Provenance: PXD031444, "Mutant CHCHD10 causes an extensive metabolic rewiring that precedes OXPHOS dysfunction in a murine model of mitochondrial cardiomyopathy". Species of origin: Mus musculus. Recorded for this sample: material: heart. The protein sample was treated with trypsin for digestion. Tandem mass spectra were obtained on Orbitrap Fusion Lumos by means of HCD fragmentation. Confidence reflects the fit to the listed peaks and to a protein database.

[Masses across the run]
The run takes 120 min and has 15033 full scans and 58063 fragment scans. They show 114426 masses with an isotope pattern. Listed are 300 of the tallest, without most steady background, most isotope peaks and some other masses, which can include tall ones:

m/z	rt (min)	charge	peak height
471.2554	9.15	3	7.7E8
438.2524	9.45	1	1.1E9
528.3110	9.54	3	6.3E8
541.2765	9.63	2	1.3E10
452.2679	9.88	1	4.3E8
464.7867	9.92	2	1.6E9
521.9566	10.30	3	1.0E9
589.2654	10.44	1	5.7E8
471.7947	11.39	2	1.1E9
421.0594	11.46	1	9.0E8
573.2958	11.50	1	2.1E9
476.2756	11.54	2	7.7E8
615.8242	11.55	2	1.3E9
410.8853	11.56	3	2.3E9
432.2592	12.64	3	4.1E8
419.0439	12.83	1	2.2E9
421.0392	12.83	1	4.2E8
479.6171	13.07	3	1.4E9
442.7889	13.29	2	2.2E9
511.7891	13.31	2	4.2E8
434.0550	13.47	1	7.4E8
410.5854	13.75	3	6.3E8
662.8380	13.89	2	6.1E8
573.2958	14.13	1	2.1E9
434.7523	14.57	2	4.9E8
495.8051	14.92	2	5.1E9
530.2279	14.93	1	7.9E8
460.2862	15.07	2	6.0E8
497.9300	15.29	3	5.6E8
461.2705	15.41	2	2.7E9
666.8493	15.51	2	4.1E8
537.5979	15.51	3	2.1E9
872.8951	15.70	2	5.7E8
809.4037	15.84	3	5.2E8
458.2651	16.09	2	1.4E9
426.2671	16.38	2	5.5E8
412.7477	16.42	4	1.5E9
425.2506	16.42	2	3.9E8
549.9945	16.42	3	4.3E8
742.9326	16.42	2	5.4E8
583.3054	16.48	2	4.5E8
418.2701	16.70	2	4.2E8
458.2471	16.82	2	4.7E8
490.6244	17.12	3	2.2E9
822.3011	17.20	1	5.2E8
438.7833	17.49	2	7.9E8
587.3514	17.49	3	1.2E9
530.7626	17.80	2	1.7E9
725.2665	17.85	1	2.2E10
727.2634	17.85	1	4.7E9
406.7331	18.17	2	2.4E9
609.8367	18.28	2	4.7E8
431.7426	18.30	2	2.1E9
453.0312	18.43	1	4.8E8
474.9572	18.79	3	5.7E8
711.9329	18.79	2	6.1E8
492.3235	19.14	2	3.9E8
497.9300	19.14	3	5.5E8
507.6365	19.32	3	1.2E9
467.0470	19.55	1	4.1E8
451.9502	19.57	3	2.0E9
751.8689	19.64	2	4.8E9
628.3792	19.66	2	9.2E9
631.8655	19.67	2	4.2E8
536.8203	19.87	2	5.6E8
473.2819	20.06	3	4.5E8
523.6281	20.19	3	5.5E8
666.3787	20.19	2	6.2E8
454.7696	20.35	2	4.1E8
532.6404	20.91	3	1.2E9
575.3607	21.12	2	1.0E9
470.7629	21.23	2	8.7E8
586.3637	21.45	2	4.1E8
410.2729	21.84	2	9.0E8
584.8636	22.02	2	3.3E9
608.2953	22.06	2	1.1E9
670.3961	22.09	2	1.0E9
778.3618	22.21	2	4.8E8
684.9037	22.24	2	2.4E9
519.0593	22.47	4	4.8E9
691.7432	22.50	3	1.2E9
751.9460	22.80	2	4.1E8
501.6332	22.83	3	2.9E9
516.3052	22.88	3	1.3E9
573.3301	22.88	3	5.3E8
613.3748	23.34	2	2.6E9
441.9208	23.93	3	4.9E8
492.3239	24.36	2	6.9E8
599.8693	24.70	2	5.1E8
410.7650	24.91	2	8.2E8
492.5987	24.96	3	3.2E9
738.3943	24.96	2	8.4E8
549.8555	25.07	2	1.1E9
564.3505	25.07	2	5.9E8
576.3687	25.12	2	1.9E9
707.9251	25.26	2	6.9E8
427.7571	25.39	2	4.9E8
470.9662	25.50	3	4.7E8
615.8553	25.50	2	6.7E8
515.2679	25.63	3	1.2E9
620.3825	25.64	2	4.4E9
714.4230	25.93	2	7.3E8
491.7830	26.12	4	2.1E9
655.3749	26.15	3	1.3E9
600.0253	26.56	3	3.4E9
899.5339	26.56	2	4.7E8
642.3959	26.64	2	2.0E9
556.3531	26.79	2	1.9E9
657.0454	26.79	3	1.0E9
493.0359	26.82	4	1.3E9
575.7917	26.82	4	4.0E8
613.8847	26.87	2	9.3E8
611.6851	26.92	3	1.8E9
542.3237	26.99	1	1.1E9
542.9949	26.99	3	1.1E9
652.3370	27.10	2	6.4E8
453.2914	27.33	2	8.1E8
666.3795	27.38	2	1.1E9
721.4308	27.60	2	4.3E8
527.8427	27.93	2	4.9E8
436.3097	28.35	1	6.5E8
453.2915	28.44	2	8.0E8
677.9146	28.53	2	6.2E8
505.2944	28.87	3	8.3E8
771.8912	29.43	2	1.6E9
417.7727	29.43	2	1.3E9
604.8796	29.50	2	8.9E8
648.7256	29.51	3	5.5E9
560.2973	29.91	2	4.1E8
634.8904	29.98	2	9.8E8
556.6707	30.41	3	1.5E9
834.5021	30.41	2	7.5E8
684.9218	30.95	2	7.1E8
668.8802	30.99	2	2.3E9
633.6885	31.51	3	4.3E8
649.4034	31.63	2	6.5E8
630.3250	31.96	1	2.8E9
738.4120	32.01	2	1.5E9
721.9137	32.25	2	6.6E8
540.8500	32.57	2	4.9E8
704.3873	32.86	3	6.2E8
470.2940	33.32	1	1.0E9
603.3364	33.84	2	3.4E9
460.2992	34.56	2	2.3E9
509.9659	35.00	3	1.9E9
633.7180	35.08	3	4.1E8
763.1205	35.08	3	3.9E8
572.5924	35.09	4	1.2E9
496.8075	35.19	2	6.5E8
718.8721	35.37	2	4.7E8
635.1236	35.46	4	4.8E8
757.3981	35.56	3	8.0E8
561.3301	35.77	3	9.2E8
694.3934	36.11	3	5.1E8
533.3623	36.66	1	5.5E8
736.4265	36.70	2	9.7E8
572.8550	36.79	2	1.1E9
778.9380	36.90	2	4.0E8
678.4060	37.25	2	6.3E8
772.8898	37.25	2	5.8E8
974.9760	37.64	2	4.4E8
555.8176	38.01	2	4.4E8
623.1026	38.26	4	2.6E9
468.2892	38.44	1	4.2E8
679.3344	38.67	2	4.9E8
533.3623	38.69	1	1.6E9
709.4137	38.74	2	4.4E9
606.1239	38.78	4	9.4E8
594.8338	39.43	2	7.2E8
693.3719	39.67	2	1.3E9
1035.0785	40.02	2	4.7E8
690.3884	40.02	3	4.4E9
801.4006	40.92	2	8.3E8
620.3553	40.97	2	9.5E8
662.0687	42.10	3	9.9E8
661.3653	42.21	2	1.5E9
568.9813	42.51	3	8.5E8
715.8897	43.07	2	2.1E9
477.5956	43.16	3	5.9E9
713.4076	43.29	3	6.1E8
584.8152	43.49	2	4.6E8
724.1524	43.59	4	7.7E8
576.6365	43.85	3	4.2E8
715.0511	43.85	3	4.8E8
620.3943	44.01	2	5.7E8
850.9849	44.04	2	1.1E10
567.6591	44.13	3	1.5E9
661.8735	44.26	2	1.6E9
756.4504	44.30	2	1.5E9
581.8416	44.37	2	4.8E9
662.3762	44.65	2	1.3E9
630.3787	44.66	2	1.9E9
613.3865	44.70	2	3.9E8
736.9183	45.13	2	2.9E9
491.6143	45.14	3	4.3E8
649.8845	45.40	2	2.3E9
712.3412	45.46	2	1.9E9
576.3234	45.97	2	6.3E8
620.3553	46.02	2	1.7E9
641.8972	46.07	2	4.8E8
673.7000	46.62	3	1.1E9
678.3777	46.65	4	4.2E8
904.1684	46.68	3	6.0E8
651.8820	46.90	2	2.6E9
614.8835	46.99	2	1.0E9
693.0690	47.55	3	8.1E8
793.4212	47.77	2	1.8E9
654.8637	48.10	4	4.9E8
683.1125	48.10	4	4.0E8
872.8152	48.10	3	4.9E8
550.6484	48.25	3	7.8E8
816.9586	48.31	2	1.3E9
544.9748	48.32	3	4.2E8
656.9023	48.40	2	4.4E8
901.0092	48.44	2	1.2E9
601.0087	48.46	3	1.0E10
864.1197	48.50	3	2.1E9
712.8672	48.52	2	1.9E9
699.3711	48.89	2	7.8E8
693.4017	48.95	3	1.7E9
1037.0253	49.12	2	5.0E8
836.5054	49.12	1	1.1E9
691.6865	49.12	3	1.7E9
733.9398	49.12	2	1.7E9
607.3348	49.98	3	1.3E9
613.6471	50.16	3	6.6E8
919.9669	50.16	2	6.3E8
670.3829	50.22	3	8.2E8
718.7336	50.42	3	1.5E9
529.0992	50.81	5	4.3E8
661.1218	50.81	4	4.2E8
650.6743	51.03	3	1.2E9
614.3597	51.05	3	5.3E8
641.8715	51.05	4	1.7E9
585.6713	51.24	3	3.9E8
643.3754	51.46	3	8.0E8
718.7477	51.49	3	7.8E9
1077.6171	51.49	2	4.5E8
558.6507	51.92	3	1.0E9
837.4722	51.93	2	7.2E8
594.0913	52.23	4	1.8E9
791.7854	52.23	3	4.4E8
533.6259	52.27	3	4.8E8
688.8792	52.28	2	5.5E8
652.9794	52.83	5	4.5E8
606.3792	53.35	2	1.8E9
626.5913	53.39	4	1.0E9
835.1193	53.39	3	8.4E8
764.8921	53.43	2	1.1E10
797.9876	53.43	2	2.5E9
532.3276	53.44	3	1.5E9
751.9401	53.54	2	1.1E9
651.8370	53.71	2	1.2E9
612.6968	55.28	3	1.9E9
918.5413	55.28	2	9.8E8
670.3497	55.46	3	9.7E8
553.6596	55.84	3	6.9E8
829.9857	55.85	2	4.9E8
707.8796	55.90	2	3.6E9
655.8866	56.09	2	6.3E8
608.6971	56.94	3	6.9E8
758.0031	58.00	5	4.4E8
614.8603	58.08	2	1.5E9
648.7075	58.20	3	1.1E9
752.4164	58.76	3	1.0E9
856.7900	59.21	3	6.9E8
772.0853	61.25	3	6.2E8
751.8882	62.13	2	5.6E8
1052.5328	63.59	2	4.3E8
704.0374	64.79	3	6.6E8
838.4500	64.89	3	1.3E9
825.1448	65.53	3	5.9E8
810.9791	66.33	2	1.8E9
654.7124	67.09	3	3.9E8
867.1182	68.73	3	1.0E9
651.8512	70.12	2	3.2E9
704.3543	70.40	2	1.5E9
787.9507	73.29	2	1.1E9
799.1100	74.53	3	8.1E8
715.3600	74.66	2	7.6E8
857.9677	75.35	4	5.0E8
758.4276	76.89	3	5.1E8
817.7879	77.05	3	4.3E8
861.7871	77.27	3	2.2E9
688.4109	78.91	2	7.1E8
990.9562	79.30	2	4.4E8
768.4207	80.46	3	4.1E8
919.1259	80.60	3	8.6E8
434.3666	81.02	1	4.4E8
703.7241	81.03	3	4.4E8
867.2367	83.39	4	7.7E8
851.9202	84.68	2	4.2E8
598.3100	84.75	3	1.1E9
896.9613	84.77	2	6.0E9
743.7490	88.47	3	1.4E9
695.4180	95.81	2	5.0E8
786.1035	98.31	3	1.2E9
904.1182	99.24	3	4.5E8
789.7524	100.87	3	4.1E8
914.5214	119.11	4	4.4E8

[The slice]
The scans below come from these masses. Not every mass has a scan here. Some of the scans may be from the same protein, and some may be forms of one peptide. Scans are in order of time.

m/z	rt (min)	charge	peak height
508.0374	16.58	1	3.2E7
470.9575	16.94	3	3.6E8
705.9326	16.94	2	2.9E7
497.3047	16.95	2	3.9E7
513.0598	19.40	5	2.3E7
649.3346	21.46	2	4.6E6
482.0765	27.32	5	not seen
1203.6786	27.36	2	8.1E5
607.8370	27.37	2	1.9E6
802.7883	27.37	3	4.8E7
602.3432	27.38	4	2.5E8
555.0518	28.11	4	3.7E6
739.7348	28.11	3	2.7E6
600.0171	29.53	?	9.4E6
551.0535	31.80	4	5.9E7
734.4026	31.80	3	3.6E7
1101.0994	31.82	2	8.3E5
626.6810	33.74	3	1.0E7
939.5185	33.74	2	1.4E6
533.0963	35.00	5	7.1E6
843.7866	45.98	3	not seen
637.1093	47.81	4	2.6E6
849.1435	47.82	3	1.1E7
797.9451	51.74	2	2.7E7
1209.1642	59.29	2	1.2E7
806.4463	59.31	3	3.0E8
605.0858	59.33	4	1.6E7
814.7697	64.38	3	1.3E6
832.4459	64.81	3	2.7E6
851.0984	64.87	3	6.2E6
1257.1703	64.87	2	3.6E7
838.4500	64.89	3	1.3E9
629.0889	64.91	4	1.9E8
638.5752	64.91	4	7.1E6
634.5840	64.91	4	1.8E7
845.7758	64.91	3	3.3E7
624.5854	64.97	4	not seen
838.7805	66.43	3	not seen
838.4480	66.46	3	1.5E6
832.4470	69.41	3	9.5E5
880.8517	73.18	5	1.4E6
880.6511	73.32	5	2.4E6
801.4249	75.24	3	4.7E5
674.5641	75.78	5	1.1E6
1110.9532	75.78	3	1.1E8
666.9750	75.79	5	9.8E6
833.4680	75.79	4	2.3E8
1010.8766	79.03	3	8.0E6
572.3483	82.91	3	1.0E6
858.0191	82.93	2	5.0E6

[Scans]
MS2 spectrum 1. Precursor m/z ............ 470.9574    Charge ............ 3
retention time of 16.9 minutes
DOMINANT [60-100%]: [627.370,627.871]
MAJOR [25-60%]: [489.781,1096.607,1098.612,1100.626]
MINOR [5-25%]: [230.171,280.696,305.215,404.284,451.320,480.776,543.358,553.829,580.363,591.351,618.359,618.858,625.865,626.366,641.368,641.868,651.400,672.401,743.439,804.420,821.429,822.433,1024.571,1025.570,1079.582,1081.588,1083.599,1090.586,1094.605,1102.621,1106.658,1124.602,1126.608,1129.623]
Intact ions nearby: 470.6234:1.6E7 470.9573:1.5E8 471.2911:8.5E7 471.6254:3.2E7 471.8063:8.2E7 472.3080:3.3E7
Top candidate: (tmtpro)-VREAAEK(tmtpro) (highly likely, 90%)
From: Stress-70 protein, mitochondrial (Hspa9, P38647)
Fragment matches:
280.696 b2++
305.215 cleaved tag
404.284 b1
451.320 y1
480.776 b6++
543.358 b2-NH3
580.363 y2
651.400 y3
672.401 b3-NH3
743.439 b4-NH3

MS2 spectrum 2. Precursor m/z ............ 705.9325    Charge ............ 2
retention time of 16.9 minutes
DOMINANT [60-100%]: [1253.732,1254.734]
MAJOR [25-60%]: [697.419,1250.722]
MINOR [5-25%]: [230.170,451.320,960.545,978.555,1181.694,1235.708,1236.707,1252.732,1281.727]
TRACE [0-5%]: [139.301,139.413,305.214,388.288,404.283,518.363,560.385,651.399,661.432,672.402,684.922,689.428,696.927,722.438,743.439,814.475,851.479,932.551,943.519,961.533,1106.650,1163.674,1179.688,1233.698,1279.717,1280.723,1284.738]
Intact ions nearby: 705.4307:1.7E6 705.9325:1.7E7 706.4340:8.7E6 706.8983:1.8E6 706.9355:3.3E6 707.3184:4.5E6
Same neutral mass as scan 1, at another charge and at about the same time. Shared peaks include scan 1's b1, y1 and y3.
Top candidate: (tmtpro)-VREAAEK(tmtpro) (almost certain, 99%)
From: Stress-70 protein, mitochondrial (Hspa9, P38647)
Fragment matches:
305.214 cleaved tag
404.283 b1
451.320 y1
560.385 b2
651.399 y3
661.432 a3
672.402 b3-NH3
689.428 b3
696.927 p-H2O++
697.419 p-NH3++
722.438 y4
743.439 b4-NH3
814.475 b5-NH3
851.479 y5
932.551 a6
943.519 b6-NH3
960.545 b6

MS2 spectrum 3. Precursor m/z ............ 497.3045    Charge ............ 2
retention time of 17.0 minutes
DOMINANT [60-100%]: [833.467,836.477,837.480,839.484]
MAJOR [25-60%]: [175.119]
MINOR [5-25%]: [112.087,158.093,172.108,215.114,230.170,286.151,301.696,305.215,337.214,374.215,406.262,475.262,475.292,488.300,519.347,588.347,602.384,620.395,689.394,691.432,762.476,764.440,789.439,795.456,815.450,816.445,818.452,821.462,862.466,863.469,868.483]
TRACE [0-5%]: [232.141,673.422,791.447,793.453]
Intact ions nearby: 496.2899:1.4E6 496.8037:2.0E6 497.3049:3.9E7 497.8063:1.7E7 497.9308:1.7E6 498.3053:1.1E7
Top candidate: (tmtpro)-TITAAGR (almost certain, 99%)
From: Electron transfer flavoprotein subunit alpha, mitochondrial (Etfa, Q99LC5)
Fragment matches:
112.087 imm(R-NH3)
158.093 y1-NH3
175.119 y1
215.114 y2-NH3
232.141 y2
286.151 y3-NH3
305.215 cleaved tag
374.215 y4
406.262 b1
475.262 y5
488.300 p-H2O++
519.347 b2
588.347 y6
602.384 b3-H2O
620.395 b3
673.422 b4-H2O
691.432 b4
762.476 b5

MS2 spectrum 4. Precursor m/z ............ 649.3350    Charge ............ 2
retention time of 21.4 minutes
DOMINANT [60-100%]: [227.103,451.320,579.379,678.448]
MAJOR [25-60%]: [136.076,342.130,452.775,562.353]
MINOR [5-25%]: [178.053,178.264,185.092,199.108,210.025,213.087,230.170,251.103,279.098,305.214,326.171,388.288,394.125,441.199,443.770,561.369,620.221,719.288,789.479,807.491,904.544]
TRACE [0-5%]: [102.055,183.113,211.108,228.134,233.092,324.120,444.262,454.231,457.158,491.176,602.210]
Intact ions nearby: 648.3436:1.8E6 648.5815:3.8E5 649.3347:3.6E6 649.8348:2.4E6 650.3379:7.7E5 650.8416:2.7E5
Top candidate: YDDPEVQK(tmtpro) (almost certain, 99%)
From: Stress-70 protein, mitochondrial (Hspa9, P38647)
Fragment matches:
102.055 imm(E)
136.076 imm(Y)
185.092 int DP-CO
199.108 int PE-CO
213.087 int DP
227.103 int PE
228.134 int VQ
251.103 a2
279.098 b2
305.214 cleaved tag
324.120 int DPE-H2O
326.171 int PEV
342.130 int DPE
394.125 b3
441.199 int DPEV
443.770 y5-H2O++
444.262 y5-NH3++
451.320 y1
452.775 y5++
454.231 int PEVQ
457.158 int DDPE
491.176 b4
561.369 y2-H2O
562.353 y2-NH3
579.379 y2
602.210 b5-H2O
620.221 b5
678.448 y3
719.288 b6
789.479 y4-H2O
807.491 y4
904.544 y5

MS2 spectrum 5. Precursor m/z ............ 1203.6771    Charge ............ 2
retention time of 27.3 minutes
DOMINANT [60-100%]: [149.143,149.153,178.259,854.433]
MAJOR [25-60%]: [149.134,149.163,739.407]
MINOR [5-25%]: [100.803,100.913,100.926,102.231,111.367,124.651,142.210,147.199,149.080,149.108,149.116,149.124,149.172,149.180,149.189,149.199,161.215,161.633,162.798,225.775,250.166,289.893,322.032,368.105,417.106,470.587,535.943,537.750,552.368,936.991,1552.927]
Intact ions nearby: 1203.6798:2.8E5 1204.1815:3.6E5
Top candidate: (tmtpro)-RYDDPEVQK(tmtpro)DTK(tmtpro) (highly likely, 90%)
From: Stress-70 protein, mitochondrial (Hspa9, P38647)
Fragment matches:
552.368 y2
739.407 b3
854.433 b4
1552.927 y8

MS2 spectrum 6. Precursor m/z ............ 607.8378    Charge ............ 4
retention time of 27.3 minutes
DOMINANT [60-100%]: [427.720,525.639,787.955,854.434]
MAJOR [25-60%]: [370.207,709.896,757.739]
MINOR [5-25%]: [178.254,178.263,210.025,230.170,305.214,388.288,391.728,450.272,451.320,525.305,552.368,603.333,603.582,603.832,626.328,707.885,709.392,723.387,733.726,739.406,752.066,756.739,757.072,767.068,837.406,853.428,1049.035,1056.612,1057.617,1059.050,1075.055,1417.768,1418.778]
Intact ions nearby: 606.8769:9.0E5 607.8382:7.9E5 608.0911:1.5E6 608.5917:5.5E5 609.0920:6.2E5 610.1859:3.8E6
Top candidate: (tmtpro)-RYDDPEVQK(tmtpro)DTK(tmtpro) with a sodium ion in place of a proton (+21.982 Da) (unlocalised) (about even, 40%)
From: Stress-70 protein, mitochondrial (Hspa9, P38647), if the peptide is right
Fragment matches:
305.214 cleaved tag
370.207 b3++
427.720 b4++
450.272 y6+++
451.320 y1
525.639 y8+++
552.368 y2
603.333 p-H2O++++
603.582 p-NH3++++
603.832 p-NH3++++ isotope
626.328 b10+++
739.406 b3
787.955 y8++
837.406 b4-NH3
854.434 b4

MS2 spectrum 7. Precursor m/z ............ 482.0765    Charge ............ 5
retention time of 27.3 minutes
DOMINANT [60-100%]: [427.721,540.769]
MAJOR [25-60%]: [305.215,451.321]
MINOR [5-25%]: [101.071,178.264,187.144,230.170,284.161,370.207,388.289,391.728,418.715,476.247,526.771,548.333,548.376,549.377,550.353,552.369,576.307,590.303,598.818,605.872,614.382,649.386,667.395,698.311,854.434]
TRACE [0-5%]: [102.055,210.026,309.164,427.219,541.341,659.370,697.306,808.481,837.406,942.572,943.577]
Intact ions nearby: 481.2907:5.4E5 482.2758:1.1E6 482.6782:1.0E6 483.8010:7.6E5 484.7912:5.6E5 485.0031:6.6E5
Top candidate: (tmtpro)-RYDDPEVQK(tmtpro)DTK(tmtpro) (almost certain, 99%)
From: Stress-70 protein, mitochondrial (Hspa9, P38647)
Fragment matches:
101.071 imm(Q)
102.055 imm(E)
305.215 cleaved tag
370.207 b3++
418.715 b4-H2O++
427.721 b4++
451.321 y1
476.247 b5++
540.769 b6++
548.333 int K(tmtpro)D
550.353 y4++
552.369 y2
590.303 b7++
605.872 y5-NH3++
614.382 y5++
649.386 y3-H2O
667.395 y3
837.406 b4-NH3
854.434 b4

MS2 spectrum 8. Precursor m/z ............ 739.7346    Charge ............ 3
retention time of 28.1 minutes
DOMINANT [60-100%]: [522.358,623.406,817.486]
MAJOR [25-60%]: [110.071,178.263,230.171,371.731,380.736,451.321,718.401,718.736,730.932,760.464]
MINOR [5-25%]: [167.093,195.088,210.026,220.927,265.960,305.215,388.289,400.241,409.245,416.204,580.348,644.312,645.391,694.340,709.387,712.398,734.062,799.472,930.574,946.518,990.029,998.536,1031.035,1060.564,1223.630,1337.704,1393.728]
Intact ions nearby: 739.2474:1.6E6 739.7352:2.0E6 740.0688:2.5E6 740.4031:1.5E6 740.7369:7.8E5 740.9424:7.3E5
Top candidate: M(ox)K(tmtpro)ETAENYLGHTAK(tmtpro) (almost certain, 99%)
From: Stress-70 protein, mitochondrial (Hspa9, P38647)
Fragment matches:
110.071 imm(H)
167.093 int GH-CO
195.088 int GH
305.215 cleaved tag
371.731 y4-H2O++
380.736 y4++
400.241 y5-H2O++
409.245 y5++
451.321 y1
522.358 y2
580.348 b2
623.406 y3
644.312 b8++
645.391 b3-CH4SO
709.387 b3
718.401 p-CH4SO+++
718.736 p-CH4SO+++ isotope
734.062 p-NH3+++
760.464 y4
799.472 y5-H2O
817.486 y5
930.574 y6
946.518 b6-CH4SO
1060.564 b7-CH4SO
1223.630 b8-CH4SO
1393.728 b10-CH4SO

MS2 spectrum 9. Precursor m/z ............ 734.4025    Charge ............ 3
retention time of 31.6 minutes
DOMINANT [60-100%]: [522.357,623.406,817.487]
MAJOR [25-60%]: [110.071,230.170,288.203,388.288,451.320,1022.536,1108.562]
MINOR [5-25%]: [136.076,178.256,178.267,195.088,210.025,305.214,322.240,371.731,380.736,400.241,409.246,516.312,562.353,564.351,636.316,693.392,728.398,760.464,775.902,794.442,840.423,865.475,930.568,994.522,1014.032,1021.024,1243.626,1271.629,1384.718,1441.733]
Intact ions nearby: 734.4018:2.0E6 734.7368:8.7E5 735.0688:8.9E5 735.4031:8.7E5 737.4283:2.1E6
Relative to scan 8, this peptide measures about 16.00 Da lighter. The peaks in common include that scan's y1, y2, y3, y4, y4++, y5, y5++ and y6. Moved by the same mass, divided by the ion's charge: that scan's b2 to 564.351, b3 to 693.392, b8++ to 636.316.
Top candidate: MK(tmtpro)ETAENYLGHTAK(tmtpro) (almost certain, 99%)
From: Stress-70 protein, mitochondrial (Hspa9, P38647)
Fragment matches:
110.071 imm(H)
136.076 imm(Y)
195.088 int GH
305.214 cleaved tag
371.731 y4-H2O++
380.736 y4++
400.241 y5-H2O++
409.246 y5++
451.320 y1
522.357 y2
562.353 int K(tmtpro)E
564.351 b2
623.406 y3
636.316 b8++
693.392 b3
728.398 p-H2O+++
760.464 y4
794.442 b4
817.487 y5
840.423 b12++
865.475 b5
930.568 y6
994.522 b6
1108.562 b7
1243.626 a8
1271.629 b8
1384.718 b9
1441.733 b10

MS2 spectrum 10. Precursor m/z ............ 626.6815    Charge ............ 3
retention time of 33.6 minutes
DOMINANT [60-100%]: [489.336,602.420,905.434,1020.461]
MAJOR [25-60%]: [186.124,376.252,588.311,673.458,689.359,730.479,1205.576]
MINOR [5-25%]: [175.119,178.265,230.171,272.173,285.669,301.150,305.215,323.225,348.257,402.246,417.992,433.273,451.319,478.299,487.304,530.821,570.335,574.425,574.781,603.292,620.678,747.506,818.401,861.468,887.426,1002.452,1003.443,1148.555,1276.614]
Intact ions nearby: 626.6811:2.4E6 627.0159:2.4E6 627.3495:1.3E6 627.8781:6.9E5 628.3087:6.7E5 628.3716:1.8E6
Top candidate: ALLAGK(tmtpro)DSETGENIR (almost certain, 99%)
From: Stress-70 protein, mitochondrial (Hspa9, P38647)
Fragment matches:
175.119 y1
305.215 cleaved tag
402.246 y3
478.299 b7-H2O++
487.304 b7++
530.821 b8++
588.311 y5
620.678 p-H2O+++
689.359 y6
818.401 y7
887.426 y8-H2O
905.434 y8
1002.452 y9-H2O
1003.443 y9-NH3
1020.461 y9

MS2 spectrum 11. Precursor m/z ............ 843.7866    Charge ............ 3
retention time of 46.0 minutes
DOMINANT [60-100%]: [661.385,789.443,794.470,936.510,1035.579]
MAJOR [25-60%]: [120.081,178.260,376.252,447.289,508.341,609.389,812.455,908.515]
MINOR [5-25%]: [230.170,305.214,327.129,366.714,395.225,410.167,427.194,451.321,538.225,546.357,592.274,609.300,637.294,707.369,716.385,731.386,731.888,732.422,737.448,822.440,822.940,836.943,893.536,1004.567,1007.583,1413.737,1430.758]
Top candidate: (tmtpro)-AAVDAGFVPNDM(ox)QVGQTGK(tmtpro) (highly likely, 90%)
From: Electron transfer flavoprotein subunit alpha, mitochondrial (Etfa, Q99LC5)
Fragment matches:
120.081 imm(F)
305.214 cleaved tag
327.129 int PND
376.252 b1
447.289 b2
451.321 y1
508.341 y2
546.357 b3
609.389 y3
661.385 b4
732.422 b5
737.448 y4
789.443 b6
794.470 y5
893.536 y6
908.515 a7
936.510 b7
1004.567 y7-NH3
1007.583 a8
1035.579 b8
1430.758 y11-CH4SO

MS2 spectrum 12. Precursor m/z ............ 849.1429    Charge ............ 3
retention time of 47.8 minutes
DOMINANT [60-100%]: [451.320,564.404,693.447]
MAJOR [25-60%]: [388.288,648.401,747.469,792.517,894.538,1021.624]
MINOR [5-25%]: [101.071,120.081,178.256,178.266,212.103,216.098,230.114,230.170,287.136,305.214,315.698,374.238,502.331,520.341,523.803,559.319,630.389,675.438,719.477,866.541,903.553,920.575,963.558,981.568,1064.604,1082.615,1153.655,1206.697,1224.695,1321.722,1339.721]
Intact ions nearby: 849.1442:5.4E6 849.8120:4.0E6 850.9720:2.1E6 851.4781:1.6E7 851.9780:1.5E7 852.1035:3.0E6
Top candidate: K(tmtpro)SQVFSTAADGQTQVEIK(tmtpro) (almost certain, 99%)
From: Stress-70 protein, mitochondrial (Hspa9, P38647)
Fragment matches:
101.071 imm(Q)
120.081 imm(F)
212.103 int QT-H2O
216.098 int SQ
230.114 int QT
287.136 int GQT
305.214 cleaved tag
315.698 b3-H2O++
374.238 b4++
451.320 y1
502.331 b2-H2O
520.341 b2
564.404 y2
630.389 b3-H2O
648.401 b3
675.438 y3-H2O
693.447 y3
719.477 a4
747.469 b4
792.517 y4
866.541 a5
894.538 b5
903.553 y5-NH3
920.575 y5
963.558 b6-H2O
981.568 b6
1021.624 y6
1064.604 b7-H2O
1082.615 b7
1153.655 b8
1206.697 y8
1224.695 b9
1321.722 y9
1339.721 b10

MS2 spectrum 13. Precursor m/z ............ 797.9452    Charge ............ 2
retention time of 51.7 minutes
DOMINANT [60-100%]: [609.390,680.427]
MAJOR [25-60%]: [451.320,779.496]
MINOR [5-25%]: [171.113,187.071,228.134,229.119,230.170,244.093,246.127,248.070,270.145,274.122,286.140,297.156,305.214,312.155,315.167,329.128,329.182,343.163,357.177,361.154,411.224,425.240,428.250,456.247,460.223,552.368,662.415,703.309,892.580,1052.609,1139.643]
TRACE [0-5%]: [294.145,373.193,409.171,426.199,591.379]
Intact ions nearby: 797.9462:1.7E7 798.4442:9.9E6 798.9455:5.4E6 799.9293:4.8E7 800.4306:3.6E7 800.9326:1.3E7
Top candidate: LGGEVSC(cam)LVAGTK(tmtpro) (almost certain, 99%)
From: Electron transfer flavoprotein subunit alpha, mitochondrial (Etfa, Q99LC5)
Fragment matches:
171.113 b2
187.071 int GE
228.134 b3
229.119 int EV
244.093 int GGE
246.127 int C(cam)L-CO
248.070 int SC(cam)
274.122 int C(cam)L
286.140 int GEV
305.214 cleaved tag
329.182 a4
343.163 int GGEV
357.177 b4
361.154 int SC(cam)L
373.193 int C(cam)LV
428.250 a5
451.320 y1
456.247 b5
460.223 int VSC(cam)L
552.368 y2
591.379 y3-H2O
609.390 y3
662.415 y4-H2O
680.427 y4
703.309 b7
779.496 y5
892.580 y6
1052.609 y7
1139.643 y8

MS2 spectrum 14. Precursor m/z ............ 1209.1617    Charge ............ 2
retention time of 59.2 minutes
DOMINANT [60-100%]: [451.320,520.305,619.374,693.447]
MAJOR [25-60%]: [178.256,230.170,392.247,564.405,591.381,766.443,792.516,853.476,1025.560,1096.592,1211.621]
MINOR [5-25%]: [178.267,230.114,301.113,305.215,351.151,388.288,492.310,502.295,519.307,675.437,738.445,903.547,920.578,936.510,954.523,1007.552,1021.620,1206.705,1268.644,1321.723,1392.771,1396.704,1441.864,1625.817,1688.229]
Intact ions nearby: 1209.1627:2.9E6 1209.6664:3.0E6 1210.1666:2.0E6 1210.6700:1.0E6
Relative to scan 12, this peptide measures about 128.10 Da lighter. Shared peaks include that scan's y1, y2, y3, y4, y5, y6, y8 and y9. Moved by the same mass: scan 12's b2 to 392.247 (b1 here), b3 to 520.305 (b2 here), b4 to 619.374 (b3 here), b5 to 766.443 (b4 here), b6 to 853.476 (b5 here).
Top candidate: (tmtpro)-SQVFSTAADGQTQVEIK(tmtpro) (almost certain, 99%)
From: Stress-70 protein, mitochondrial (Hspa9, P38647)
Fragment matches:
230.114 int QT
301.113 int DGQ
305.215 cleaved tag
392.247 b1
451.320 y1
492.310 a2
502.295 b2-H2O
520.305 b2
564.405 y2
591.381 a3
619.374 b3
675.437 y3-H2O
693.447 y3
738.445 a4
766.443 b4
792.516 y4
853.476 b5
903.547 y5-NH3
920.578 y5
936.510 b6-H2O
954.523 b6
1007.552 b7-H2O
1021.620 y6
1025.560 b7
1096.592 b8
1206.705 y8
1211.621 b9
1268.644 b10
1321.723 y9
1392.771 y10
1396.704 b11
1625.817 b13

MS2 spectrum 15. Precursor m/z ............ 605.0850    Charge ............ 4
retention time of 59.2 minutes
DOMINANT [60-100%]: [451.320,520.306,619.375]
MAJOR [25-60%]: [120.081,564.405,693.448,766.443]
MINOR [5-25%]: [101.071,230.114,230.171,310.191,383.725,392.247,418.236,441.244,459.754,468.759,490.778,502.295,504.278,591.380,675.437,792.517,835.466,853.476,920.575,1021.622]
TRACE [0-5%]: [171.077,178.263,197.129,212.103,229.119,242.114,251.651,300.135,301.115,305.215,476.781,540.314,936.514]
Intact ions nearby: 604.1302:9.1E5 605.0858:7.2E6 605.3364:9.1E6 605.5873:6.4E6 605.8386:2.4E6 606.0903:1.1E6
The same neutral mass as scan 14, at another charge and at about the same time. The peaks in common include that scan's b4, b5, y1, y2, y3, y4, y5 and y6.
Top candidate: (tmtpro)-SQVFSTAADGQTQVEIK(tmtpro) (almost certain, 99%)
From: Stress-70 protein, mitochondrial (Hspa9, P38647)
Fragment matches:
101.071 imm(Q)
120.081 imm(F)
212.103 int QT-H2O
229.119 int VE
230.114 int QT
301.115 int DGQ
305.215 cleaved tag
392.247 b1
451.320 y1
502.295 b2-H2O
520.306 b2
564.405 y2
591.380 a3
619.375 b3
675.437 y3-H2O
693.448 y3
766.443 b4
792.517 y4
835.466 b5-H2O
853.476 b5
920.575 y5
936.514 b6-H2O
1021.622 y6

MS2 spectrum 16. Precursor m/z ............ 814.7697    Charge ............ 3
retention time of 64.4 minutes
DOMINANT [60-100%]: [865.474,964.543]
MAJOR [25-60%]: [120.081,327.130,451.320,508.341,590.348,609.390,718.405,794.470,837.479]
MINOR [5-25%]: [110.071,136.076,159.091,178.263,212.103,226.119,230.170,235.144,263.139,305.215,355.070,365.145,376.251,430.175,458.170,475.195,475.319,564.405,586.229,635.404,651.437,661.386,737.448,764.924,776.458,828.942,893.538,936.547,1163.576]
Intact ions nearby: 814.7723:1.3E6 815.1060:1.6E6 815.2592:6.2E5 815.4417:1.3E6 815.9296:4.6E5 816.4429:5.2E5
Compared with scan 11, the neutral mass is about 87.05 Da lighter. The peaks in common include scan 11's b1, y1, y2, y3, y4, y5 and y6.
Top candidate: (tmtpro)-AVDAGFVPNDMQVGQTGK(tmtpro) (almost certain, 99%)
From: Electron transfer flavoprotein subunit alpha, mitochondrial (Etfa, Q99LC5)
Fragment matches:
120.081 imm(F)
212.103 int PN
305.215 cleaved tag
327.130 int PND
376.251 b1
451.320 y1
458.170 int PNDM
475.319 b2
508.341 y2
586.229 int PNDMQ
590.348 b3
609.390 y3
661.386 b4
718.405 b5
737.448 y4
776.458 y5-H2O
794.470 y5
837.479 a6
865.474 b6
893.538 y6
936.547 a7
964.543 b7

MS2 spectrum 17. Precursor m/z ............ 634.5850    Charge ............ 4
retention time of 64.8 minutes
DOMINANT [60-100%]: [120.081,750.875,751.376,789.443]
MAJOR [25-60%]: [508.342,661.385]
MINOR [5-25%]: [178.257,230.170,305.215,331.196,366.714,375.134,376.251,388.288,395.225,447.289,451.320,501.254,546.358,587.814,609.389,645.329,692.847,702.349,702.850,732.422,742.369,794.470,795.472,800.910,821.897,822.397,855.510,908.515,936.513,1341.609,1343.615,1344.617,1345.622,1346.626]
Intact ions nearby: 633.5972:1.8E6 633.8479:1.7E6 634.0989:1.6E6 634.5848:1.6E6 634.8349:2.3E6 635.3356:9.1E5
Against scan 11, the neutral mass is about 5.97 Da heavier. Shared peaks include that scan's b4, b5, b6, b7, y1, y2, y3 and y5.
Top candidate: (tmtpro)-AAVDAGFVPNDMQVGQTGK(tmtpro) plus a sodium ion in place of a proton (+21.982 Da), site not determined (highly likely, 90%)
From: Electron transfer flavoprotein subunit alpha, mitochondrial (Etfa, Q99LC5)
Fragment matches:
120.081 imm(F)
305.215 cleaved tag
376.251 b1
447.289 b2
451.320 y1
508.342 y2
546.358 b3
609.389 y3
645.329 y9++
661.385 b4
702.349 y10++
702.850 y10++ isotope
732.422 b5
750.875 y11++
751.376 y11++ isotope
789.443 b6
794.470 y5
908.515 a7
936.513 b7

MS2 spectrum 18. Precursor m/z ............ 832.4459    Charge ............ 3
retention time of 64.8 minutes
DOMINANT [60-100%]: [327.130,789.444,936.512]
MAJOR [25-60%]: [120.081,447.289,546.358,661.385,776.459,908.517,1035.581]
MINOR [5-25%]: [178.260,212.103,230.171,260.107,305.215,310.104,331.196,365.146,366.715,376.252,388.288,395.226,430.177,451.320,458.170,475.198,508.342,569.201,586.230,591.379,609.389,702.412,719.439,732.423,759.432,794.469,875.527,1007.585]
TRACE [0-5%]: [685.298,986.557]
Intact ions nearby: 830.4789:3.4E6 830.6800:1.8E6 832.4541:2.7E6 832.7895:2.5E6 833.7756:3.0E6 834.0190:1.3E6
Top candidate: not identified

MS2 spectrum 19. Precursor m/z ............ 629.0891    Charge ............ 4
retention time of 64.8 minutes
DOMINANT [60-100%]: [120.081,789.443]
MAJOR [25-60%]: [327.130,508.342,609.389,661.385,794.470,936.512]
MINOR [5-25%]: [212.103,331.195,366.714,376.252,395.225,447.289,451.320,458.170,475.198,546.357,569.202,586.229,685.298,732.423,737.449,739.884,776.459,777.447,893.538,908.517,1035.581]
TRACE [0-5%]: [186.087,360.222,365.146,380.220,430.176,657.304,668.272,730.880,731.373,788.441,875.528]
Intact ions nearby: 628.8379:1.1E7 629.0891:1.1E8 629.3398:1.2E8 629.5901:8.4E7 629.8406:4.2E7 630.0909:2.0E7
Relative to scan 11, the neutral mass is about 16.01 Da lighter. The peaks in common include that scan's b7, b8, y1, y2, y3, y4, y5 and y6.
Top candidate: (tmtpro)-AAVDAGFVPNDMQVGQTGK(tmtpro) (almost certain, 99%)
From: Electron transfer flavoprotein subunit alpha, mitochondrial (Etfa, Q99LC5)
Fragment matches:
120.081 imm(F)
186.087 int GQ
212.103 int PN
327.130 int PND
360.222 y4-H2O++
376.252 b1
447.289 b2
451.320 y1
458.170 int PNDM
508.342 y2
546.357 b3
586.229 int PNDMQ
609.389 y3
661.385 b4
685.298 int PNDMQV
730.880 y11-H2O++
731.373 y11-NH3++
732.423 b5
737.449 y4
739.884 y11++
776.459 y5-H2O
777.447 y5-NH3
789.443 b6
794.470 y5
875.528 y6-H2O
893.538 y6
908.517 a7
936.512 b7
1035.581 b8

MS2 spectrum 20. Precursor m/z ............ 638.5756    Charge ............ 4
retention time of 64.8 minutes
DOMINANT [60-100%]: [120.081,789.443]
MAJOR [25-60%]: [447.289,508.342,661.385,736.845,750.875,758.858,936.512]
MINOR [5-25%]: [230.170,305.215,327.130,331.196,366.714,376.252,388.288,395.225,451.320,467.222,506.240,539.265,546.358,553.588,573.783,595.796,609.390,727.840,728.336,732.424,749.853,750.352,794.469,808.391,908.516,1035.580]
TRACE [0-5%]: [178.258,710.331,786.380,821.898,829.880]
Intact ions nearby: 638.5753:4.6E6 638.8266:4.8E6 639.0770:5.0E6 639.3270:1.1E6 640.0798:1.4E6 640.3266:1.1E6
Against scan 19, the neutral mass is about 37.95 Da heavier. Recurring here: that scan's b5, b6, b7, b8, y1, y2, y3 and y5. Moved by the same mass, divided by the ion's charge: that scan's y11++ to 758.858.
Top candidate: (tmtpro)-AAVDAGFVPNDMQVGQTGK(tmtpro) plus a calcium ion in place of two protons (+37.947 Da), site not determined (highly likely, 90%)
From: Electron transfer flavoprotein subunit alpha, mitochondrial (Etfa, Q99LC5)
Fragment matches:
120.081 imm(F)
305.215 cleaved tag
376.252 b1
447.289 b2
451.320 y1
508.342 y2
546.358 b3
609.390 y3
661.385 b4
710.331 y10++
732.424 b5
749.853 y11-H2O++
750.352 y11-NH3++
758.858 y11++
789.443 b6
794.469 y5
808.391 y12++
908.516 a7
936.512 b7
1035.580 b8

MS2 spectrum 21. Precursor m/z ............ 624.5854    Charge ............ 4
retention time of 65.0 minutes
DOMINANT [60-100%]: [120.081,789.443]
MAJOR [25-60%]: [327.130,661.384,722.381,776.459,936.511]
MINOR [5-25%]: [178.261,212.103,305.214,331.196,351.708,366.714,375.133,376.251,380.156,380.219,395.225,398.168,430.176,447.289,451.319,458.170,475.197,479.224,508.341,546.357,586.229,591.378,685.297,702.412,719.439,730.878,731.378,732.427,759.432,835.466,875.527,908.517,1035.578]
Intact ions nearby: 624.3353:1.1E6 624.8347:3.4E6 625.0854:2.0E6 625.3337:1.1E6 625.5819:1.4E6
Against scan 19, this peptide measures about 18.01 Da lighter. Recurring here: that scan's b3, b4, b5, b6, b7, b8, y1 and y2. Shifted by that mass, divided by the ion's charge: that scan's y3 to 591.378, y4 to 719.439, y5 to 776.459, y6 to 875.527, y11++ to 730.878.
Top candidate: (tmtpro)-AAVDAGFVPNDMQVGQT(-h2o)GK(tmtpro) (highly likely, 90%)
From: Electron transfer flavoprotein subunit alpha, mitochondrial (Etfa, Q99LC5)
Fragment matches:
120.081 imm(F)
212.103 int PN
305.214 cleaved tag
327.130 int PND
351.708 y4-NH3++
375.133 int DMQ
376.251 b1
380.219 y5-NH3++
447.289 b2
451.319 y1
458.170 int PNDM
508.341 y2
546.357 b3
586.229 int PNDMQ
591.378 y3
661.384 b4
685.297 int PNDMQV
702.412 y4-NH3
719.439 y4
730.878 y11++
732.427 b5
759.432 y5-NH3
776.459 y5
789.443 b6
875.527 y6
908.517 a7
936.511 b7
1035.578 b8

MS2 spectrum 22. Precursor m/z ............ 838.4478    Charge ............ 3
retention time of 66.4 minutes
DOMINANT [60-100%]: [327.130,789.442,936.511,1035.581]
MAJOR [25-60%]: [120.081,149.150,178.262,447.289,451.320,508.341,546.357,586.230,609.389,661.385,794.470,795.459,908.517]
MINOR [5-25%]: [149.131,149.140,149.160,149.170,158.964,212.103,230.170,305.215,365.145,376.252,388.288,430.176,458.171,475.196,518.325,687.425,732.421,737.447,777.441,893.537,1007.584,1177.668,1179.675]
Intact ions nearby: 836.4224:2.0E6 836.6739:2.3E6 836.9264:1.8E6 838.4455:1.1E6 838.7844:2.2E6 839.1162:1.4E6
Same neutral mass as scan 19, in a different charge state, but 2 min later. Recurring here: scan 19's b7, b8, y1, y2, y3, y4, y5 and y6.
Top candidate: (tmtpro)-AAVDAGFVPNDMQVGQTGK(tmtpro) (almost certain, 99%)
From: Electron transfer flavoprotein subunit alpha, mitochondrial (Etfa, Q99LC5)
Fragment matches:
120.081 imm(F)
212.103 int PN
305.215 cleaved tag
327.130 int PND
376.252 b1
447.289 b2
451.320 y1
458.171 int PNDM
508.341 y2
546.357 b3
586.230 int PNDMQ
609.389 y3
661.385 b4
732.421 b5
737.447 y4
777.441 y5-NH3
789.442 b6
794.470 y5
893.537 y6
908.517 a7
936.511 b7
1007.584 a8
1035.581 b8

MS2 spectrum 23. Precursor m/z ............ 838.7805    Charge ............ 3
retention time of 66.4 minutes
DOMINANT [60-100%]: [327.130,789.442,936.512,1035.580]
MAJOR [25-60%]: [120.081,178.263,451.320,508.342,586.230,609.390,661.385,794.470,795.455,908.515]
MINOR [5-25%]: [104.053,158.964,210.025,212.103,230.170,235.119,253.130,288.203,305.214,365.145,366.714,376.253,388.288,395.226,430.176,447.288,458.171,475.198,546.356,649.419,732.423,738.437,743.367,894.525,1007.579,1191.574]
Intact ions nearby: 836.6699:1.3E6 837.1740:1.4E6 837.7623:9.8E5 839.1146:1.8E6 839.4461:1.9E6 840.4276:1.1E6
Against scan 19, the neutral mass is about 0.99 Da heavier. The peaks in common include that scan's b4, b5, b6, b7, b8, y1, y2 and y3. Moved by the same mass: that scan's y4 to 738.437, y5 to 795.455, y6 to 894.525.
Top candidate: (tmtpro)-AAVDAGFVPNDMQVGQ(deam)TGK(tmtpro) (almost certain, 98%)
From: Electron transfer flavoprotein subunit alpha, mitochondrial (Etfa, Q99LC5)
Fragment matches:
104.053 imm(M)
120.081 imm(F)
212.103 int PN
305.214 cleaved tag
327.130 int PND
376.253 b1
447.288 b2
451.320 y1
458.171 int PNDM
508.342 y2
546.356 b3
586.230 int PNDMQ
609.390 y3
661.385 b4
732.423 b5
738.437 y4
789.442 b6
795.455 y5
894.525 y6
908.515 a7
936.512 b7
1007.579 a8
1035.580 b8

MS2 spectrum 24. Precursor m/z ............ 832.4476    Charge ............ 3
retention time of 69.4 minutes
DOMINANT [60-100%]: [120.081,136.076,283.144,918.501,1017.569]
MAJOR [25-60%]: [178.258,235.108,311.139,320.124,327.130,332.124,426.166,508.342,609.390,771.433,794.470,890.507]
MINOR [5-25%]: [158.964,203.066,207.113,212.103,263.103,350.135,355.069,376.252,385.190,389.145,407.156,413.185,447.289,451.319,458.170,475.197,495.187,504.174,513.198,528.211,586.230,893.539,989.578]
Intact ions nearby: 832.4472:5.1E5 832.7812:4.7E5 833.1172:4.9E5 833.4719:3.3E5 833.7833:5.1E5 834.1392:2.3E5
Same neutral mass as scan 21, in a different charge state, but 4 min later. A modification may sit on another residue here, which would move the fragments between the two sites. Shared peaks include that scan's b1, b2, y1 and y2.
Top candidate: (tmtpro)-AAVD(-h2o)AGFVPNDMQVGQTGK(tmtpro) (highly likely, 85%)
From: Electron transfer flavoprotein subunit alpha, mitochondrial (Etfa, Q99LC5)
Fragment matches:
120.081 imm(F)
327.130 int PND
376.252 b1
447.289 b2
451.319 y1
458.170 int PNDM
508.342 y2
586.230 int PNDMQ
609.390 y3
771.433 b6
794.470 y5
890.507 a7
893.539 y6
918.501 b7
989.578 a8
1017.569 b8

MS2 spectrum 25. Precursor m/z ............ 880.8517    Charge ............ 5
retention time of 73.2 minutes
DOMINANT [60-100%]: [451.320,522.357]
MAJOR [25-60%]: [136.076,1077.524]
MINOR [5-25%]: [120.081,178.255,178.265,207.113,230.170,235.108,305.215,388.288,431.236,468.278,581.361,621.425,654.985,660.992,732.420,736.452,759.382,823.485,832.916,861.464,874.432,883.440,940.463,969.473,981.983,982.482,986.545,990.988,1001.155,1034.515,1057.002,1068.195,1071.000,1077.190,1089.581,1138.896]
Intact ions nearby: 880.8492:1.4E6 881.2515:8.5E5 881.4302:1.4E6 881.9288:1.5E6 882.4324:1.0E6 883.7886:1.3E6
Top candidate: (tmtpro)-YLTNAYSRDEFTNTC(cam)PSDK(tmtpro)EVEIAYSDVAK(tmtpro) via the M+1 peak (almost certain, 99%)
From: Chloride intracellular channel protein 4 (Clic4, Q9QYB1)
Fragment matches:
120.081 imm(F)
136.076 imm(Y)
207.113 int AY-CO
235.108 int AY
305.215 cleaved tag
451.320 y1
468.278 b1
522.357 y2
581.361 b2
621.425 y3
732.420 int PSDK(tmtpro)
736.452 y4
759.382 b10++
823.485 y5
832.916 b11++
861.464 int PSDK(tmtpro)E
874.432 b12-H2O++
883.440 b12++
940.463 b13++
981.983 b14-H2O++
982.482 b14-H2O++ isotope
986.545 y6
990.988 b14++
1001.155 b20+++
1071.000 b15++
1077.190 b22+++
1077.524 b22+++ isotope

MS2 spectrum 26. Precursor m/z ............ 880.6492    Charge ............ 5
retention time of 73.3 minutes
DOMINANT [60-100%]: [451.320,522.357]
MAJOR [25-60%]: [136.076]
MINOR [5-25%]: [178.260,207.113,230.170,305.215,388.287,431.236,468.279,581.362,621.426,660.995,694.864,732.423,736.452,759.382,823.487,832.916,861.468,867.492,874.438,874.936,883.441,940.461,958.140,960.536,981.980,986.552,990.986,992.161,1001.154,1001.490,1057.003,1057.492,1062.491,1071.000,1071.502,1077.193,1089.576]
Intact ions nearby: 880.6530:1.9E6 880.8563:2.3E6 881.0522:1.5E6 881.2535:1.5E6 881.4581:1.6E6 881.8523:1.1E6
Top candidate: (tmtpro)-YLTNAYSRDEFTNTC(cam)PSDK(tmtpro)EVEIAYSDVAK(tmtpro) (almost certain, 99%)
From: Chloride intracellular channel protein 4 (Clic4, Q9QYB1)
Fragment matches:
136.076 imm(Y)
305.215 cleaved tag
451.320 y1
468.279 b1
522.357 y2
581.362 b2
621.426 y3
694.864 b9++
732.423 int PSDK(tmtpro)
736.452 y4
759.382 b10++
823.487 y5
832.916 b11++
861.468 int PSDK(tmtpro)E
867.492 b5
874.438 b12-H2O++
874.936 b12-H2O++ isotope
883.441 b12++
940.461 b13++
958.140 b19+++
960.536 int PSDK(tmtpro)EV
981.980 b14-H2O++
986.552 y6
990.986 b14++
1001.154 b20+++
1001.490 b20+++ isotope
1062.491 b15-NH3++
1071.000 b15++
1071.502 b15++ isotope
1077.193 b22+++

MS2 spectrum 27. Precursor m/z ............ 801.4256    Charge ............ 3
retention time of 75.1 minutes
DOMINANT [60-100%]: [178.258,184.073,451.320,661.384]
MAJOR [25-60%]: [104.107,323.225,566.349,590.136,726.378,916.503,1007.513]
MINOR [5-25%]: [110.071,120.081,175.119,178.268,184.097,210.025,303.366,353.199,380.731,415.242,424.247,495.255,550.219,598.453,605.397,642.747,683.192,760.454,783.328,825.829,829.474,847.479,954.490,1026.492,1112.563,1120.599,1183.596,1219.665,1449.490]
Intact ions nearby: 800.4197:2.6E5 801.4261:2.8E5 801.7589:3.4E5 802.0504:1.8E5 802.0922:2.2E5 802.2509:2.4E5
Top candidate: (tmtpro)-LGGEVSC(cam)LVAGTK(succ)C(cam)DK(tmtpro) (highly likely, 90%)
From: Electron transfer flavoprotein subunit alpha, mitochondrial (Etfa, Q99LC5)
Fragment matches:
451.320 y1
566.349 y2
661.384 b4
726.378 y3
760.454 b5
829.474 b6-H2O
847.479 b6
954.490 y4
1007.513 b7
1112.563 y6
1120.599 b8
1183.596 y7
1219.665 b9

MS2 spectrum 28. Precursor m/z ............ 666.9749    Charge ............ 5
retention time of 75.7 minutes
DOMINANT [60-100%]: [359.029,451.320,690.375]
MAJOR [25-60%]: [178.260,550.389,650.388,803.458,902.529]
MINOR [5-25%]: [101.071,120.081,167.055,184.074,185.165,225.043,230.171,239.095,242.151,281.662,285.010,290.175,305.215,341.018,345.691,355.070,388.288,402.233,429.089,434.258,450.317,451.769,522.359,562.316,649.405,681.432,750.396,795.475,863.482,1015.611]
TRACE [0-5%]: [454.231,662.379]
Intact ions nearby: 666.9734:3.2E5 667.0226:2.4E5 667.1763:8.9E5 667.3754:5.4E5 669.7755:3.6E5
Top candidate: (tmtpro)-EQQIVIQSSGGLSK(tmtpro)DDIENMVK(tmtpro) (highly likely, 90%)
From: Stress-70 protein, mitochondrial (Hspa9, P38647)
Fragment matches:
101.071 imm(Q)
242.151 int QI
305.215 cleaved tag
434.258 b1
451.320 y1
550.389 y2
562.316 b2
662.379 a3
681.432 y3
690.375 b3
750.396 int SK(tmtpro)DD
795.475 y4
803.458 b4
902.529 b5
1015.611 b6

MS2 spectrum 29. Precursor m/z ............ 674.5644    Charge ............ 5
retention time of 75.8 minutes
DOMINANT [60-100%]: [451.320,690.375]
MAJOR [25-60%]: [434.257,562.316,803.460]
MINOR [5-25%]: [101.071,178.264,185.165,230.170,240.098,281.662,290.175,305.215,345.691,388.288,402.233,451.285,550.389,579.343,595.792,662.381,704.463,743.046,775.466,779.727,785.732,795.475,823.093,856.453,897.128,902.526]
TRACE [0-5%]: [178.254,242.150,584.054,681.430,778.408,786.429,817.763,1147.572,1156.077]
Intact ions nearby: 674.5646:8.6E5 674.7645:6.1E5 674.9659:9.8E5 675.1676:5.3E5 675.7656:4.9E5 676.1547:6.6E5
Top candidate: (tmtpro)-EQQIVIQSSGGLSK(tmtpro)DDIENMVK(tmtpro), carrying a calcium ion in place of two protons (+37.947 Da) at an undetermined site (about even, 40%)
From: Stress-70 protein, mitochondrial (Hspa9, P38647), if the peptide is right
Fragment matches:
101.071 imm(Q)
242.150 int QI
305.215 cleaved tag
434.257 b1
451.320 y1
550.389 y2
562.316 b2
595.792 y7++
662.381 a3
681.430 y3
690.375 b3
775.466 a4
786.429 b4-NH3
795.475 y4
803.460 b4
823.093 y17+++
902.526 b5

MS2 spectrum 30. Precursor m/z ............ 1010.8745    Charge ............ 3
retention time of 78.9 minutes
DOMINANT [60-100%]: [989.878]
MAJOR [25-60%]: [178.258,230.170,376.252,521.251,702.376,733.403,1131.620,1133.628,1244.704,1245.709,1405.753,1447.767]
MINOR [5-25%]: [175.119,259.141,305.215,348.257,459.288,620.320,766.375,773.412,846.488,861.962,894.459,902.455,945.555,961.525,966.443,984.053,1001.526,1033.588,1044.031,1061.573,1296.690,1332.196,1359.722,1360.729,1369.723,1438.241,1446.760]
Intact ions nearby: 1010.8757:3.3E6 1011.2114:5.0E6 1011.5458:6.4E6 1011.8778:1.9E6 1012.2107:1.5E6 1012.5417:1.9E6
Top candidate: (tmtpro)-AM(ox)QDAEVSK(tmtpro)SDIGEVILVGGMTR (almost certain, 99%)
From: Stress-70 protein, mitochondrial (Hspa9, P38647)
Fragment matches:
175.119 y1
259.141 y2-NH3
305.215 cleaved tag
348.257 a1
376.252 b1
459.288 b2-CH4SO
521.251 y5
620.320 y6
702.376 b4-CH4SO
733.403 y7
766.375 b4
773.412 b5-CH4SO
846.488 y8
902.455 b6-CH4SO
945.555 y9
1001.526 b7-CH4SO
1131.620 y11
1244.704 y12
1245.709 y12 isotope
1359.722 y13
1360.729 y13 isotope
1369.723 b21-NH3++
1446.760 y14
1447.767 y14 isotope

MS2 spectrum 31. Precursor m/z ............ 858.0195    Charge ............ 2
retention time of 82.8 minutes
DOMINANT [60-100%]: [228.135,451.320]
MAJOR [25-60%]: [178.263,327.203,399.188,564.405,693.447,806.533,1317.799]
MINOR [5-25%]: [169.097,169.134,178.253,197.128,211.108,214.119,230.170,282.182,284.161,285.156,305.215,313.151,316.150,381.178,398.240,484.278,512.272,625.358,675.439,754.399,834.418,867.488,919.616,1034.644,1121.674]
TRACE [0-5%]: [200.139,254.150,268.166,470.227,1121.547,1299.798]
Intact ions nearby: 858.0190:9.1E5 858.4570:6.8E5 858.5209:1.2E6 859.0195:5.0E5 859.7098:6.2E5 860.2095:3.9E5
Top candidate: LNVAPVSDIIEIK(tmtpro) (almost certain, 99%)
From: Electron transfer flavoprotein subunit alpha, mitochondrial (Etfa, Q99LC5)
Fragment matches:
169.097 int AP
169.134 int PV-CO
197.128 int PV
200.139 a2
211.108 b2-NH3
214.119 int NV
228.135 b2
268.166 int VAP
284.161 int PVS
285.156 int NVA
305.215 cleaved tag
316.150 int SDI
327.203 b3
398.240 b4
399.188 int PVSD
451.320 y1
512.272 int PVSDI
564.405 y2
625.358 int PVSDII
675.439 y3-H2O
693.447 y3
806.533 y4
919.616 y5
1034.644 y6
1121.674 y7
1317.799 y9

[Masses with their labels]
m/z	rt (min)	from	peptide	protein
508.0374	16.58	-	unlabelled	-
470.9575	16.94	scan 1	(tmtpro)-VREAAEK(tmtpro)	Hspa9
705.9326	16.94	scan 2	(tmtpro)-VREAAEK(tmtpro)	Hspa9
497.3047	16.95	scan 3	(tmtpro)-TITAAGR	Etfa
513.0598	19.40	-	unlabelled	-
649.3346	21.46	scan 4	YDDPEVQK(tmtpro)	Hspa9
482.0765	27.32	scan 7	(tmtpro)-RYDDPEVQK(tmtpro)DTK(tmtpro)	Hspa9
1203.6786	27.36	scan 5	(tmtpro)-RYDDPEVQK(tmtpro)DTK(tmtpro)	Hspa9
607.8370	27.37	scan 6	(tmtpro)-RYDDPEVQK(tmtpro)DTK(tmtpro) + a sodium ion in place of a proton (+21.982 Da) (site open) (only a guess)	Hspa9, if the peptide is right
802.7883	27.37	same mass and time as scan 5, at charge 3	(tmtpro)-RYDDPEVQK(tmtpro)DTK(tmtpro)	Hspa9
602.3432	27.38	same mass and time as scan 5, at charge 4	(tmtpro)-RYDDPEVQK(tmtpro)DTK(tmtpro)	Hspa9
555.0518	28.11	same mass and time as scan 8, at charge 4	M(ox)K(tmtpro)ETAENYLGHTAK(tmtpro)	Hspa9
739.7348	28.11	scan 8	M(ox)K(tmtpro)ETAENYLGHTAK(tmtpro)	Hspa9
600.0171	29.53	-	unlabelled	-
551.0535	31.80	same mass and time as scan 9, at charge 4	MK(tmtpro)ETAENYLGHTAK(tmtpro)	Hspa9
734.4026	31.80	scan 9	MK(tmtpro)ETAENYLGHTAK(tmtpro)	Hspa9
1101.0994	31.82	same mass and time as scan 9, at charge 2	MK(tmtpro)ETAENYLGHTAK(tmtpro)	Hspa9
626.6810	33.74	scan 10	ALLAGK(tmtpro)DSETGENIR	Hspa9
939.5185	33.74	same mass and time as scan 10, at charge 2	ALLAGK(tmtpro)DSETGENIR	Hspa9
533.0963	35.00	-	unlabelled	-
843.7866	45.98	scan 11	(tmtpro)-AAVDAGFVPNDM(ox)QVGQTGK(tmtpro)	Etfa
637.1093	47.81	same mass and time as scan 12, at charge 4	K(tmtpro)SQVFSTAADGQTQVEIK(tmtpro)	Hspa9
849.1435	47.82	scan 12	K(tmtpro)SQVFSTAADGQTQVEIK(tmtpro)	Hspa9
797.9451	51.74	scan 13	LGGEVSC(cam)LVAGTK(tmtpro)	Etfa
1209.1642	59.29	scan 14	(tmtpro)-SQVFSTAADGQTQVEIK(tmtpro)	Hspa9
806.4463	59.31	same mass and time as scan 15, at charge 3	(tmtpro)-SQVFSTAADGQTQVEIK(tmtpro)	Hspa9
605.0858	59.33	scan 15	(tmtpro)-SQVFSTAADGQTQVEIK(tmtpro)	Hspa9
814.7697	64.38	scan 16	(tmtpro)-AVDAGFVPNDMQVGQTGK(tmtpro)	Etfa
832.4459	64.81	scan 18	unlabelled	-
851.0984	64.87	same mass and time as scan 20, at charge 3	(tmtpro)-AAVDAGFVPNDMQVGQTGK(tmtpro), carrying a calcium ion in place of two protons (+37.947 Da) at an undetermined site	Etfa
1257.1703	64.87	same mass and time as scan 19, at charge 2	(tmtpro)-AAVDAGFVPNDMQVGQTGK(tmtpro)	Etfa
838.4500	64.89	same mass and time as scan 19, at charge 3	(tmtpro)-AAVDAGFVPNDMQVGQTGK(tmtpro)	Etfa
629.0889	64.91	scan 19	(tmtpro)-AAVDAGFVPNDMQVGQTGK(tmtpro)	Etfa
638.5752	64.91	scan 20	(tmtpro)-AAVDAGFVPNDMQVGQTGK(tmtpro) + a calcium ion in place of two protons (+37.947 Da) (site open)	Etfa
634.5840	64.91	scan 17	(tmtpro)-AAVDAGFVPNDMQVGQTGK(tmtpro) + a sodium ion in place of a proton (+21.982 Da) (site open)	Etfa
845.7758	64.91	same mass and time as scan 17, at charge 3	(tmtpro)-AAVDAGFVPNDMQVGQTGK(tmtpro) and a sodium ion in place of a proton (+21.982 Da), position not fixed by the fragments	Etfa
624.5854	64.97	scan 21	(tmtpro)-AAVDAGFVPNDMQVGQT(-h2o)GK(tmtpro)	Etfa
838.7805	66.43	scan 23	(tmtpro)-AAVDAGFVPNDMQVGQ(deam)TGK(tmtpro)	Etfa
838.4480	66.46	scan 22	(tmtpro)-AAVDAGFVPNDMQVGQTGK(tmtpro)	Etfa
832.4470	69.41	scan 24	(tmtpro)-AAVD(-h2o)AGFVPNDMQVGQTGK(tmtpro)	Etfa
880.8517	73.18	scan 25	(tmtpro)-YLTNAYSRDEFTNTC(cam)PSDK(tmtpro)EVEIAYSDVAK(tmtpro) via the M+1 peak	Clic4
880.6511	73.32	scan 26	(tmtpro)-YLTNAYSRDEFTNTC(cam)PSDK(tmtpro)EVEIAYSDVAK(tmtpro)	Clic4
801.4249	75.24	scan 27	(tmtpro)-LGGEVSC(cam)LVAGTK(succ)C(cam)DK(tmtpro)	Etfa
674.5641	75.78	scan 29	(tmtpro)-EQQIVIQSSGGLSK(tmtpro)DDIENMVK(tmtpro) with a calcium ion in place of two protons (+37.947 Da); the site is not settled (only a guess)	Hspa9, if the peptide is right
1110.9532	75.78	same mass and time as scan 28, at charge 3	(tmtpro)-EQQIVIQSSGGLSK(tmtpro)DDIENMVK(tmtpro)	Hspa9
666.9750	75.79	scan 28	(tmtpro)-EQQIVIQSSGGLSK(tmtpro)DDIENMVK(tmtpro)	Hspa9
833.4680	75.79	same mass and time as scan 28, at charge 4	(tmtpro)-EQQIVIQSSGGLSK(tmtpro)DDIENMVK(tmtpro)	Hspa9
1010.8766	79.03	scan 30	(tmtpro)-AM(ox)QDAEVSK(tmtpro)SDIGEVILVGGMTR	Hspa9
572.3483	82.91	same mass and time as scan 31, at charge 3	LNVAPVSDIIEIK(tmtpro)	Etfa
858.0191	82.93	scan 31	LNVAPVSDIIEIK(tmtpro)	Etfa

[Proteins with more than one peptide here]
- Scans 1, 2, 4, 5, 7, 8, 9, 10, 12, 14, 15, 28 and 30: 9 peptides of Stress-70 protein, mitochondrial (Hspa9, P38647). These scans cover residues 127-138, 174-187, 308-314, 369-391, 468-485, 542-563 and 620-634 of its 679 residues. Scans 6 and 29 may belong here too.
- Scans 3, 11, 13, 16, 17, 19, 20, 21, 22, 23, 24, 27 and 31: 6 peptides of Electron transfer flavoprotein subunit alpha, mitochondrial (Etfa, Q99LC5). These scans cover residues 40-62, 127-139 and 250-268 of its 333 residues.